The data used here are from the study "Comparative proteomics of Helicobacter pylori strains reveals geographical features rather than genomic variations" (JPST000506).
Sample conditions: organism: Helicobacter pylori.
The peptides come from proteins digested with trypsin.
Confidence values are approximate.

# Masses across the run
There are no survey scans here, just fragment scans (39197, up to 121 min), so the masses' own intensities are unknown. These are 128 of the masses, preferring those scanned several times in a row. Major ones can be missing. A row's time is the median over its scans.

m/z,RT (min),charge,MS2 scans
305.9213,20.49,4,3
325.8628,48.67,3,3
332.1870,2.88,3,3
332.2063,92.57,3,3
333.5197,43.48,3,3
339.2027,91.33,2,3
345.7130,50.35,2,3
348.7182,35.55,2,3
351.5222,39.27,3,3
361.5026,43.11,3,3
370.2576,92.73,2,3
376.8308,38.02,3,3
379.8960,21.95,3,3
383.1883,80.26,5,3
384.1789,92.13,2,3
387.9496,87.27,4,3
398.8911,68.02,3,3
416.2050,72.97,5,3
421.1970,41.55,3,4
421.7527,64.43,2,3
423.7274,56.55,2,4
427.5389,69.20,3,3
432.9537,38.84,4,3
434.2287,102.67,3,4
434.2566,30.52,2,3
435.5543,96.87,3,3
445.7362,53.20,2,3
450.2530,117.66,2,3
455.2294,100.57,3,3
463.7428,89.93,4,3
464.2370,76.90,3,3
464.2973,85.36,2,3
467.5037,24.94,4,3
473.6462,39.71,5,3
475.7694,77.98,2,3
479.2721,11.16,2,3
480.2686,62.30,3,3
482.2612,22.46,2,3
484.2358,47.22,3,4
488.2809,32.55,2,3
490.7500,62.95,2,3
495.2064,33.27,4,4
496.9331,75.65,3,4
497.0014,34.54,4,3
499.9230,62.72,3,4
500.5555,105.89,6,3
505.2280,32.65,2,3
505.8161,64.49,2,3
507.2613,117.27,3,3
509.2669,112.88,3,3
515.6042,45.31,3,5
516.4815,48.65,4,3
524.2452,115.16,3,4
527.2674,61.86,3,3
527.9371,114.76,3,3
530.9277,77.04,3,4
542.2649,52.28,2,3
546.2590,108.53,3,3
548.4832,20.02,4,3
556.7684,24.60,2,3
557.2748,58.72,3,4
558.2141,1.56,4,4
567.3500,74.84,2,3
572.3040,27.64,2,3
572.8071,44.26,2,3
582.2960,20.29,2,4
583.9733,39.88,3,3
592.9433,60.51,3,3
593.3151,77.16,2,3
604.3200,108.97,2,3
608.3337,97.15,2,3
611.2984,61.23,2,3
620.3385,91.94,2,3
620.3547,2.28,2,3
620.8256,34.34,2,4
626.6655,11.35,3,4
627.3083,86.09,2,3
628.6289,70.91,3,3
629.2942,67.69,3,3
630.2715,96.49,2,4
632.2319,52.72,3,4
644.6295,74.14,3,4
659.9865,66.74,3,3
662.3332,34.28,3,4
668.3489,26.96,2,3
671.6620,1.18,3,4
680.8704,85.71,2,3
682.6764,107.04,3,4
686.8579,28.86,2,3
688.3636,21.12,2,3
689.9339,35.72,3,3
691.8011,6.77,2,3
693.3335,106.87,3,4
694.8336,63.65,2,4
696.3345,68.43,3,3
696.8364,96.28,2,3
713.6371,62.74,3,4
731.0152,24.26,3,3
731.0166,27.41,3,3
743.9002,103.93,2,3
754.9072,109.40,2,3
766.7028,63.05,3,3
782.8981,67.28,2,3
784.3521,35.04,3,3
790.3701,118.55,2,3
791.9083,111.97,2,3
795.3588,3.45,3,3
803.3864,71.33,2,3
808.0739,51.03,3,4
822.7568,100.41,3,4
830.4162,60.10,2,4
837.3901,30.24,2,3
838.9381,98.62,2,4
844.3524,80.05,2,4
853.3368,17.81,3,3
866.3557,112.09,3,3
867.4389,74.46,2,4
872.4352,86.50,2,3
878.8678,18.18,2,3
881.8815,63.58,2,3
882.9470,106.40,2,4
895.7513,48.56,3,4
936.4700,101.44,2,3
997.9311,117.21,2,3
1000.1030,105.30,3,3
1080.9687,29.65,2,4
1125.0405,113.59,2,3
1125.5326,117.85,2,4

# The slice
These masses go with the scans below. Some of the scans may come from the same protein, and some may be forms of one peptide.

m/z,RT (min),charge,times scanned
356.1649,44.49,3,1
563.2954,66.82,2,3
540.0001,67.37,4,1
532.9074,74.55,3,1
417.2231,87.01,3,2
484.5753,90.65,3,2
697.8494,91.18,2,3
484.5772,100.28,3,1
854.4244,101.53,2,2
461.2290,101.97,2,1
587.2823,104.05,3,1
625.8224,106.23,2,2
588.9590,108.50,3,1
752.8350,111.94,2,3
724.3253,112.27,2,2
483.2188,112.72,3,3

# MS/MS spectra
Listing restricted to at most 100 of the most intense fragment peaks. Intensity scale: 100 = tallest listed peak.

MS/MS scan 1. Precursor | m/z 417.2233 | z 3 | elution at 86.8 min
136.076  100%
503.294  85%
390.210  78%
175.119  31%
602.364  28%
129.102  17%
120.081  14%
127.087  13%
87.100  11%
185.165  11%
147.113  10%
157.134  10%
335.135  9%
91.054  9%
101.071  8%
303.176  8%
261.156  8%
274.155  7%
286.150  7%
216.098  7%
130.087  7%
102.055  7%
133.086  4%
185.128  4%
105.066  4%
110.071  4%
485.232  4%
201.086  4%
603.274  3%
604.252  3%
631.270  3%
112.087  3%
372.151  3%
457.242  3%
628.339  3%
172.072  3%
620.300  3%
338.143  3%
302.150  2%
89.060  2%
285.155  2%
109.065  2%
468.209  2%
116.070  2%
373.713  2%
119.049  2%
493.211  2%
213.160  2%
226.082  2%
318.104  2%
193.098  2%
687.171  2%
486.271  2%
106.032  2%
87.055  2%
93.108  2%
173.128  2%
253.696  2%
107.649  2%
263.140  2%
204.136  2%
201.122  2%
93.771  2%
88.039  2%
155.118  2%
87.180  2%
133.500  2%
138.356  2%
Shortlist:
  LAENGYVISQR 0.99
From: Glutathione hydrolase proenzyme (ggt, A0AAE7PBS4)
Assigned peaks:
immonium N	87.055
immonium Q	101.071
immonium E	102.055
immonium R-NH3	112.087
immonium Y	136.076
a2	157.134
int NG	172.072
int IS-CO	173.128
y1	175.119
b2	185.128
int VI-CO	185.165
int AE	201.086
int IS	201.122
int VI	213.160
int SQ	216.098
int YV	263.140
y2-NH3	286.150
y2	303.176
int NGY	335.135
int AENG	372.151
y3	390.210
a5	457.242
b5-NH3	468.209
b5	485.232
y4-NH3	486.271
y4	503.294
y5	602.364
b6-NH3	631.270

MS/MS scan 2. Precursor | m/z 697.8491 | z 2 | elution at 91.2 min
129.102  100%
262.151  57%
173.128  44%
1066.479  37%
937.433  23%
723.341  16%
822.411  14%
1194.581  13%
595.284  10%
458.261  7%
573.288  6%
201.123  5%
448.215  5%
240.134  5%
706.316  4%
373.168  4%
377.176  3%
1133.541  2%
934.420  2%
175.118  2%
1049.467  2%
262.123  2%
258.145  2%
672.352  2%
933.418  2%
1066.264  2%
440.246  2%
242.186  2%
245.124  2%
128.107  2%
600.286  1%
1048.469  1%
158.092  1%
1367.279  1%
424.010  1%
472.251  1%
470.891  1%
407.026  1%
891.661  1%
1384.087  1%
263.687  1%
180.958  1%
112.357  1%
Shortlist:
  SIKEDVQFADSR 0.99
From: Urease subunit beta (ureB, P69996)
Assigned peaks:
y1-NH3	158.092
a2	173.128
y1	175.118
b2	201.123
int KE-H2O	240.134
int IK	242.186
y2-NH3	245.124
int KE	258.145
y2	262.151
int KED	373.168
y3	377.176
b4-H2O	440.246
y4	448.215
b4	458.261
b5	573.288
y5	595.284
b6	672.352
y6-NH3	706.316
y6	723.341
y7	822.411
y8	937.433
y9-H2O	1048.469
y9	1066.479
b10	1133.541
y10	1194.581

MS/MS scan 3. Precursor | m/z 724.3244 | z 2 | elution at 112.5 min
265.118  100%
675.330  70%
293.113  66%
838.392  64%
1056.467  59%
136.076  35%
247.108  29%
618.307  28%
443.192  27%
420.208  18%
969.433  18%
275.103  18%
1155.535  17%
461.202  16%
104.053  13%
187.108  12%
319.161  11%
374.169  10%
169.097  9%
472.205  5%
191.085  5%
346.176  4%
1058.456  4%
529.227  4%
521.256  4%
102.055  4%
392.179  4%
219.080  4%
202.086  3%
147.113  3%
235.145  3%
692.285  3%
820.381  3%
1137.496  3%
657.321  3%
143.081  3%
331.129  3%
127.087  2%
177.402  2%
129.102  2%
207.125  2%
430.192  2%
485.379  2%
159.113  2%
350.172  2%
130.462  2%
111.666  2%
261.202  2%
Shortlist:
  EYVSMYGPTTGDK 0.99
From: Urease subunit beta (ureB, P69996)
Assigned peaks:
a1	102.055
immonium M	104.053
y1-H2O	129.102
immonium Y	136.076
y1	147.113
int VS-CO	159.113
int VS-H2O	169.097
int VS	187.108
int SM-CO	191.085
int SM	219.080
a2	265.118
b2-H2O	275.103
b2	293.113
y3	319.161
int YVS	350.172
b3-H2O	374.169
b3	392.179
y4	420.208
b4-H2O	461.202
int PTTGD	472.205
y5	521.256
y6	618.307
y7-H2O	657.321
y7	675.330
y8-H2O	820.381
y8	838.392
y9	969.433
y10	1056.467
y11	1155.535

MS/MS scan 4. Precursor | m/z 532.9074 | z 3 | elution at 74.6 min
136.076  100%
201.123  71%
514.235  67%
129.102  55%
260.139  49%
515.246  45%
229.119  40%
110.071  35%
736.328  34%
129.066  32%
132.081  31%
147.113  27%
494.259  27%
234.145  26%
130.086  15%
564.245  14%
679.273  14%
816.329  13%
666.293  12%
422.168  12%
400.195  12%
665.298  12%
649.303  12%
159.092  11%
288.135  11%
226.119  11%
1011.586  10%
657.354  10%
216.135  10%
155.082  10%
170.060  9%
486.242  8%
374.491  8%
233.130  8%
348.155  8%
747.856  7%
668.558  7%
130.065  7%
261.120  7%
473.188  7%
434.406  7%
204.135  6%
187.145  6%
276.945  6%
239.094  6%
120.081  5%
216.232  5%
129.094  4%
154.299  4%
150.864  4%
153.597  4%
Shortlist: no peptide assigned

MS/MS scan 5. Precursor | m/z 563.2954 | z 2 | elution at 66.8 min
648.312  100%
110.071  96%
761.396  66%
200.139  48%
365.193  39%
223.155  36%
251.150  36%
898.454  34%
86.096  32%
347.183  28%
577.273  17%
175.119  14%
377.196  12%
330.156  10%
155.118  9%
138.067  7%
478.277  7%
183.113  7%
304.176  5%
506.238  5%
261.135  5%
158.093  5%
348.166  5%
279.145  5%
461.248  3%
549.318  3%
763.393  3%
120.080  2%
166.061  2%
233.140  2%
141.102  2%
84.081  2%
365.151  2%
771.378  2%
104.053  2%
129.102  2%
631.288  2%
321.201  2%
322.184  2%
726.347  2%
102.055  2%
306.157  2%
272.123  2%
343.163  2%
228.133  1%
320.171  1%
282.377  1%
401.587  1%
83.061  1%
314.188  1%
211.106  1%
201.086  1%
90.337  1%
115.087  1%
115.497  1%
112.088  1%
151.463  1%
Shortlist:
  NIHIAAEAMR 0.99
From: Glutathione hydrolase proenzyme (ggt, A0AAE7PBS4)
Assigned peaks:
immonium L/I	86.096
immonium E	102.055
immonium M	104.053
immonium H	110.071
immonium R-NH3	112.088
y1-NH3	158.093
y1	175.119
a2	200.139
int AE	201.086
b2-NH3	211.106
int IH-CO	223.155
b2	228.133
int IH	251.150
int AAE	272.123
y2	306.157
int HIA	322.184
int AAEA	343.163
b3-H2O	347.183
b3-NH3	348.166
b3	365.193
y3	377.196
b4-NH3	461.248
b4	478.277
y4	506.238
b5	549.318
y5	577.273
y6-NH3	631.288
y6	648.312
y7	761.396
y8	898.454

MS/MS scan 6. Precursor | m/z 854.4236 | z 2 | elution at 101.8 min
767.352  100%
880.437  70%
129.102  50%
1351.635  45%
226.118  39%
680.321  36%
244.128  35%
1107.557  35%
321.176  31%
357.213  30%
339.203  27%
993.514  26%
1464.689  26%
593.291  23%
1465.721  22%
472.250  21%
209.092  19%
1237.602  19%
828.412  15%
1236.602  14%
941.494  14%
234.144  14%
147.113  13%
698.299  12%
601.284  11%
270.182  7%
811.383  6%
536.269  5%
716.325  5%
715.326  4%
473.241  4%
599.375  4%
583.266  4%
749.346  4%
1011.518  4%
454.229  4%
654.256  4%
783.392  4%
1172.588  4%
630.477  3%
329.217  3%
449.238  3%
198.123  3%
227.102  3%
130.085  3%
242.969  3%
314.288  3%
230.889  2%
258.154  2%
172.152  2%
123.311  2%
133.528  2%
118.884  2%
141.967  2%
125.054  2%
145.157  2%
Shortlist:
  DKLDENLLSSGSQSSK 0.99
From: Thioredoxin fold domain-containing protein (HGK51_05095, A0ABD7CDU5)
Assigned peaks:
y1-H2O	129.102
y1-NH3	130.085
y1	147.113
b2-H2O	226.118
b2-NH3	227.102
y2	234.144
b2	244.128
y3	321.176
a3	329.217
b3-H2O	339.203
b3	357.213
y4	449.238
b4-H2O	454.229
y5	536.269
b5-H2O	583.266
y6	593.291
b5	601.284
y7	680.321
b6-NH3	698.299
b6	715.326
y8-H2O	749.346
y8	767.352
b7-NH3	811.383
b7	828.412
y9	880.437
b8	941.494
y10	993.514
y11	1107.557
b11	1172.588
y12	1236.602
y12 isotope	1237.602
y13	1351.635

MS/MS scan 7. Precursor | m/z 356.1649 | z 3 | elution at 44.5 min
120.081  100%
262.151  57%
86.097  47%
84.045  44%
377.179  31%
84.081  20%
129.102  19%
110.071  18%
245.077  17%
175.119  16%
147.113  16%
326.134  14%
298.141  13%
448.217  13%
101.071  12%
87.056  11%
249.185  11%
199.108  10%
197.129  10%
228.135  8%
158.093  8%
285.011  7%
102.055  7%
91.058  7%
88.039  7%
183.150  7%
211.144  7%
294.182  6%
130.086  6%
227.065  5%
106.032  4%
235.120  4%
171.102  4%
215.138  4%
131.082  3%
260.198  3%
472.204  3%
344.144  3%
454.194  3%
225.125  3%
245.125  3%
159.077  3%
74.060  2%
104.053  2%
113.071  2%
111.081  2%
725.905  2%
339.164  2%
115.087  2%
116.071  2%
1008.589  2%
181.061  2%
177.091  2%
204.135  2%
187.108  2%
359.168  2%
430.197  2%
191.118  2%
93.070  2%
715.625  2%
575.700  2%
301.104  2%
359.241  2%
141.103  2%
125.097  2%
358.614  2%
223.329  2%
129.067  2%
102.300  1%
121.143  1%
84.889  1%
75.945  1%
Compared with scan 2, the neutral mass is about 328.21 Da lighter. The peaks in common include that scan's y1, y2, y3 and y4. Shifted by that mass: scan 2's b5 to 245.077 (b2 here), b6 to 344.144 (b3 here).
Shortlist:
  EDVQFADSR 0.99
From: Urease subunit beta (ureB, P69996)
Assigned peaks:
immonium E-H2O	84.045
immonium D	88.039
immonium Q	101.071
a1	102.055
immonium F	120.081
y1-NH3	158.093
y1	175.119
b2-H2O	227.065
int VQ	228.135
b2	245.077
y2-NH3	245.125
y2	262.151
b3-H2O	326.134
b3	344.144
y3-H2O	359.168
y3	377.179
y4	448.217
b4-H2O	454.194
b4	472.204

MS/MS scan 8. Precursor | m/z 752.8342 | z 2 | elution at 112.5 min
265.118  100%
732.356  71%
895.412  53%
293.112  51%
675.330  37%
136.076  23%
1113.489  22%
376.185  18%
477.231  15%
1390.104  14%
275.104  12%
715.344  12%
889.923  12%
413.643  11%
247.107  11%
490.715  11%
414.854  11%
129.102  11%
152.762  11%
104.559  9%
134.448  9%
Against scan 3, this peptide measures about 57.02 Da heavier. The peaks in common include scan 3's b2. Shifted by that mass: that scan's y3 to 376.185, y4 to 477.231, y6 to 675.330, y7 to 732.356, y8 to 895.412.
Shortlist:
  EYVSMYGPTTGD(+57.02)K 0.70
From: Urease subunit beta (ureB, P69996), if the peptide is right
Assigned peaks:
y1-H2O	129.102
immonium Y	136.076
a2	265.118
b2-H2O	275.104
b2	293.112
y3	376.185
y4	477.231
y6	675.330
y7	732.356
y8	895.412
y10	1113.489

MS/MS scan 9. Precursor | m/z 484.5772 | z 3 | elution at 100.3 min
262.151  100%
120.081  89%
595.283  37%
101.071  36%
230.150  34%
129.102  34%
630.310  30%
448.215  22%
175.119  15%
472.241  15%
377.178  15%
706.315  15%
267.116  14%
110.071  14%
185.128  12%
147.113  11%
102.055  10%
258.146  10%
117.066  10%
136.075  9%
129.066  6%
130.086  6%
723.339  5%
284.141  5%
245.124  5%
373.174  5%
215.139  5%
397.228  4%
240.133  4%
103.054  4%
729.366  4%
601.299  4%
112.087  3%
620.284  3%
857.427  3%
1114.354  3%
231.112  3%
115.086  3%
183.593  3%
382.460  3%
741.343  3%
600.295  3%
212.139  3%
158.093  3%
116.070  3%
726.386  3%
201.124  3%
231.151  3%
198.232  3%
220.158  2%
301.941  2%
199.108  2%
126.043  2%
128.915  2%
Against scan 2, the neutral mass is about 57.03 Da heavier. Shared peaks include that scan's y1, y2, y3, y4, y5 and y6. Moved by the same mass: that scan's b2 to 258.146, b5 to 630.310.
Shortlist:
  (+57.02)-SIKEDVQFADSR 0.65
From: Urease subunit beta (ureB, P69996), if the peptide is right
Assigned peaks:
immonium Q	101.071
immonium E	102.055
immonium R-NH3	112.087
a1	117.066
immonium F	120.081
y1-NH3	158.093
y1	175.119
a2	230.150
a2 isotope	231.151
b2-H2O	240.133
y2-NH3	245.124
b2	258.146
y2	262.151
int KED	373.174
y3	377.178
y4	448.215
int KEDV	472.241
y5	595.283
b5	630.310
y6-NH3	706.315
y6	723.339
b7	857.427

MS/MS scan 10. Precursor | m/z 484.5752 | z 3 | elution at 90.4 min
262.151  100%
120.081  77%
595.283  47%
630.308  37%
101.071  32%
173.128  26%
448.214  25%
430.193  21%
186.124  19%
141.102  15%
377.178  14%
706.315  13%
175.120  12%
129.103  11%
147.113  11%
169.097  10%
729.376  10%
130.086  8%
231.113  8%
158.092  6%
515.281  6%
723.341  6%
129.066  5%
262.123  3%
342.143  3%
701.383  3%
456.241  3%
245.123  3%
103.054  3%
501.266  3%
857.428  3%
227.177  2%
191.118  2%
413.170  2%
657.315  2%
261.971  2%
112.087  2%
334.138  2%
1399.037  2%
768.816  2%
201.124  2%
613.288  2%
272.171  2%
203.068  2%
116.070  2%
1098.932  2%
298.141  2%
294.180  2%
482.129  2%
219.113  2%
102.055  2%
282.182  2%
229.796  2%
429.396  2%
Shortlist:
  (+57.02)-SIKEDVQFADSR 0.30
  SIK(+57.02)EDVQFADSR 0.25
  SIKE(+57.02)DVQFADSR 0.20
The doubt is over which residue is modified.
From: Urease subunit beta (ureB, P69996), if the peptide is right
Assigned peaks for the first candidate:
immonium Q	101.071
immonium E	102.055
immonium R-NH3	112.087
immonium F	120.081
y1-NH3	158.092
y1	175.120
int FA-CO	191.118
int DS	203.068
int FA	219.113
y2-NH3	245.123
y2	262.151
int FAD	334.138
y3	377.178
y4	448.214
b4	515.281
y5	595.283
b5	630.308
a6	701.383
y6-NH3	706.315
y6	723.341
b6	729.376
b7	857.428

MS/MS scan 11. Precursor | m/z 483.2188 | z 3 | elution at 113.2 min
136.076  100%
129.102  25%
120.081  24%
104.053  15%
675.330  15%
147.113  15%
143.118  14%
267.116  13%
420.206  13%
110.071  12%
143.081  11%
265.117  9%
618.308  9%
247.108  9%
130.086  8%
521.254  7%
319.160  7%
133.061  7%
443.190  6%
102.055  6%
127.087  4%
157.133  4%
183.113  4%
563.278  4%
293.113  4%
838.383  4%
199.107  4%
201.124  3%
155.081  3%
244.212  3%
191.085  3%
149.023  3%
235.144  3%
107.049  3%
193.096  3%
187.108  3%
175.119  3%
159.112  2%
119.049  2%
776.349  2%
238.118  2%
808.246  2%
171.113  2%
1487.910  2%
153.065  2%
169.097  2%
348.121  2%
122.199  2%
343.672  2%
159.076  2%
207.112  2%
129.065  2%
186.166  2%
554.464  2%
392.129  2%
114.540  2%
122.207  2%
Same neutral mass as scan 3, at another charge. The peaks in common include scan 3's b2, y1, y3, y4, y5, y6 and y7.
Shortlist:
  EYVSMYGPTTGDK 0.99
From: Urease subunit beta (ureB, P69996)
Assigned peaks:
a1	102.055
immonium M	104.053
int GP-CO	127.087
y1-H2O	129.102
y1-NH3	130.086
immonium Y	136.076
y1	147.113
int GP	155.081
int TG	159.076
int VS-CO	159.112
int VS-H2O	169.097
int PT-CO	171.113
int VS	187.108
int PT	199.107
a2	265.117
b2	293.113
y3	319.160
y4	420.206
y5	521.254
y6	618.308
y7	675.330

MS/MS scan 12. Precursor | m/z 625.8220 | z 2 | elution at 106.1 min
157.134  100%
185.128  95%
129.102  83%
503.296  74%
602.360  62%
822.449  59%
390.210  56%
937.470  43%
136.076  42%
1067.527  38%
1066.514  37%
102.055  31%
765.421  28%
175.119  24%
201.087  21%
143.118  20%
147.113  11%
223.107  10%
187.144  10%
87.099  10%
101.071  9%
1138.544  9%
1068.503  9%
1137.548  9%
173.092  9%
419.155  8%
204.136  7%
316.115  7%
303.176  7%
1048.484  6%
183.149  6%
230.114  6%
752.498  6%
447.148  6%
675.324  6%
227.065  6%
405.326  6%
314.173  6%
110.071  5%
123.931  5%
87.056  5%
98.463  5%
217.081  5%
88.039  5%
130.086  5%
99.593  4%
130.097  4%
Relative to scan 1, the neutral mass is about 0.98 Da heavier. Shared peaks include that scan's b2, y1, y2, y3, y4 and y5.
Shortlist:
  LAEN(+0.98)GYVISQR 0.99
From: Glutathione hydrolase proenzyme (ggt, A0AAE7PBS4)
Assigned peaks:
immonium Q	101.071
immonium E	102.055
immonium Y	136.076
a2	157.134
int AE-CO	173.092
y1	175.119
b2	185.128
int AE	201.087
y2	303.176
b3	314.173
int AEN(+0.98)	316.115
y3	390.210
y4	503.296
y5	602.360
y6	765.421
y7	822.449
y8	937.470
y9	1066.514
y9 isotope	1067.527
y10	1137.548
y10 isotope	1138.544

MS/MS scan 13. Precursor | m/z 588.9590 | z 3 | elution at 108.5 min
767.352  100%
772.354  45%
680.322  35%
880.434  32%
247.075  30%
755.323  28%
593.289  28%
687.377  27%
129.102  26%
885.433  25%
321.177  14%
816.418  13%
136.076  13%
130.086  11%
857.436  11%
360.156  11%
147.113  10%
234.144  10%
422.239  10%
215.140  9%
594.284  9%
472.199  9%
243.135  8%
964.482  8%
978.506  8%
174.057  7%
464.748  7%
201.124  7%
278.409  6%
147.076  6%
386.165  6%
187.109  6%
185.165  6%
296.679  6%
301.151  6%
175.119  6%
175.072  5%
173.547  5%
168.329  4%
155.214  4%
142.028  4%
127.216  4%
Relative to scan 6, this peptide measures about 57.02 Da heavier. The peaks in common include that scan's y1, y2, y3, y6, y7, y8 and y9. Moved by the same mass: that scan's b2 to 301.151, b6 to 772.354, b7 to 885.433.
Shortlist:
  (+57.02)-DKLDENLLSSGSQSSK 0.60
  DK(+57.02)LDENLLSSGSQSSK 0.10
The doubt is over which residue is modified.
From: Thioredoxin fold domain-containing protein (HGK51_05095, A0ABD7CDU5), if the peptide is right
Assigned peaks for the first candidate:
y1-H2O	129.102
y1-NH3	130.086
int SS-CO	147.076
y1	147.113
int SS	175.072
int LS	201.124
y2	234.144
b2	301.151
y3	321.177
y6	593.289
y7	680.322
b6-NH3	755.323
y8	767.352
b6	772.354
a7	857.436
y9	880.434
b7	885.433

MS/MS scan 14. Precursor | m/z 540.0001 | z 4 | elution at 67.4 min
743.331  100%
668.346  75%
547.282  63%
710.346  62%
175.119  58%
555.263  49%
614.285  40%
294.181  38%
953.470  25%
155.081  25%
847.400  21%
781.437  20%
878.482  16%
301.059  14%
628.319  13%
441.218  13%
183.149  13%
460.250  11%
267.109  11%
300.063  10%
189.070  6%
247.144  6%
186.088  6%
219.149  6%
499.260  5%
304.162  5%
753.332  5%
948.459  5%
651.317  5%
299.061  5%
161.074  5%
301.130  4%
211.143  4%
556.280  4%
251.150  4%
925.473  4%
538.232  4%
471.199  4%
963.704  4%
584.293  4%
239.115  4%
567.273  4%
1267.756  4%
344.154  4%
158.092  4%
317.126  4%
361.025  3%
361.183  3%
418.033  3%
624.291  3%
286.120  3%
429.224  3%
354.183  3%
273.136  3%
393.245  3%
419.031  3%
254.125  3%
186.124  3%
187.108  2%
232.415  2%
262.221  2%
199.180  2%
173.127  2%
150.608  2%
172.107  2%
Shortlist:
  PGMGQLHEGSNTTHYSVADR 0.99
From: Glutathione hydrolase proenzyme (ggt, A0AAE7PBS4)
Assigned peaks:
b2	155.081
y1-NH3	158.092
y1	175.119
b3	286.120
int MGQ	317.126
y3-NH3	344.154
y3	361.183
y4	460.250
b5	471.199
y5	547.282
y6	710.346
y7	847.400
y8	948.459

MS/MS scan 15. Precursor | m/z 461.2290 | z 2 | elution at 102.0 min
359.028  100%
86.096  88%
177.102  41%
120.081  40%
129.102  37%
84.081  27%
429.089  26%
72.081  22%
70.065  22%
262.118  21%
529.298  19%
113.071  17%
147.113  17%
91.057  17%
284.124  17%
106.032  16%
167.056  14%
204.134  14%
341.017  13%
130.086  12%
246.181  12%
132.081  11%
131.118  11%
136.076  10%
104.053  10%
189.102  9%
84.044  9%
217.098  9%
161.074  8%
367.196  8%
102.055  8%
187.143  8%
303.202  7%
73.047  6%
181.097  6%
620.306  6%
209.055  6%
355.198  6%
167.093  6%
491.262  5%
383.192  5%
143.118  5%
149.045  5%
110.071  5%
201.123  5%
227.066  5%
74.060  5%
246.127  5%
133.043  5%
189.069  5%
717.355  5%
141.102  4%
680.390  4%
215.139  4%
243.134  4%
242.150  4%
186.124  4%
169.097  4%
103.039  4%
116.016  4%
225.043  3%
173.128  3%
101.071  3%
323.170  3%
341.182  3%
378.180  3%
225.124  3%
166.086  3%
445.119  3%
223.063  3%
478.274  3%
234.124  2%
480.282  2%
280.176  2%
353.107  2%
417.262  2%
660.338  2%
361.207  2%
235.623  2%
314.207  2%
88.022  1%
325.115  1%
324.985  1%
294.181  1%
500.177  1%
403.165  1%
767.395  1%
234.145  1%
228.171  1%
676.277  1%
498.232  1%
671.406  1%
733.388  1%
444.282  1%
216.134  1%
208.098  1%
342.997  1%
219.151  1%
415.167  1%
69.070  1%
Shortlist:
  (+57.02)-FGMPADVK 0.70
From: Glutathione hydrolase proenzyme (ggt, A0AAE7PBS4), if the peptide is right
Assigned peaks:
immonium P	70.065
immonium V	72.081
immonium K-NH3	84.081
immonium M	104.053
immonium F	120.081
y1-H2O	129.102
y1-NH3	130.086
y1	147.113
a1	177.102
y2-H2O	228.171
a2	234.124
y2	246.181
b2	262.118
int PAD	284.124
y3	361.207
int PADV	383.192
int MPAD	415.167
y5	529.298
y6	660.338
b6	676.277
y7	717.355

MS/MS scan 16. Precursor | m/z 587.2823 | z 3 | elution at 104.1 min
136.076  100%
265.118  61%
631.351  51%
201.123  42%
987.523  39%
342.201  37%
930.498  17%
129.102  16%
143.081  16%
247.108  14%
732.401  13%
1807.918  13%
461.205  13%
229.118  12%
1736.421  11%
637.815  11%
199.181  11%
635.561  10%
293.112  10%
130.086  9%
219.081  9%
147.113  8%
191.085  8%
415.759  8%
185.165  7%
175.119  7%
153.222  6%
Shortlist:
  EYVSMYGPTTGDK(+57.02)VR 0.25
  EYVSMYGPTTGD(+57.02)KVR 0.15
The doubt is over which residue is modified.
From: Urease subunit beta (ureB, P69996), if the peptide is right
Assigned peaks for the first candidate:
immonium Y	136.076
y1	175.119
int SM-CO	191.085
int SM	219.081
a2	265.118
b2	293.112
b4-H2O	461.205
y5	631.351
y6	732.401
y8	930.498
y9	987.523

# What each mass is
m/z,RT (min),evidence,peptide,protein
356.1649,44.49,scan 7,EDVQFADSR,ureB
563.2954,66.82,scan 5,NIHIAAEAMR,ggt
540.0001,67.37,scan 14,PGMGQLHEGSNTTHYSVADR,ggt
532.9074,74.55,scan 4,unknown,-
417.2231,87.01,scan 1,LAENGYVISQR,ggt
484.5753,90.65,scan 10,(+57.02)-SIKEDVQFADSR (only a guess),"ureB, if the peptide is right"
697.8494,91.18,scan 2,SIKEDVQFADSR,ureB
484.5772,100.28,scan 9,(+57.02)-SIKEDVQFADSR (uncertain),"ureB, if the peptide is right"
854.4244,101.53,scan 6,DKLDENLLSSGSQSSK,Thioredoxin fold domain-containing protein (A0ABD7CDU5)
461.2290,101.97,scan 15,(+57.02)-FGMPADVK (uncertain),"ggt, if the peptide is right"
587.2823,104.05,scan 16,EYVSMYGPTTGDK(+57.02)VR (only a guess),"ureB, if the peptide is right"
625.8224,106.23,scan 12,LAEN(+0.98)GYVISQR,ggt
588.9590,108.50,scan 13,(+57.02)-DKLDENLLSSGSQSSK (uncertain),"Thioredoxin fold domain-containing protein (A0ABD7CDU5), if the peptide is right"
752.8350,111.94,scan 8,EYVSMYGPTTGD(+57.02)K (uncertain),"ureB, if the peptide is right"
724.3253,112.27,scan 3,EYVSMYGPTTGDK,ureB
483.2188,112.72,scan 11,EYVSMYGPTTGDK,ureB

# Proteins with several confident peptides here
- Scans 1, 5, 12 and 14: 3 peptides of Glutathione hydrolase proenzyme (ggt, A0AAE7PBS4). These scans cover residues 165-175, 311-320 and 369-388 of its 567 residues. Scan 15 may belong here too.
- Scans 2, 3, 7 and 11: 3 peptides of Urease subunit beta (ureB, P69996). These scans cover residues 8-20 and 327-338 of its 569 residues. Scans 8, 9, 10 and 16 may belong here too.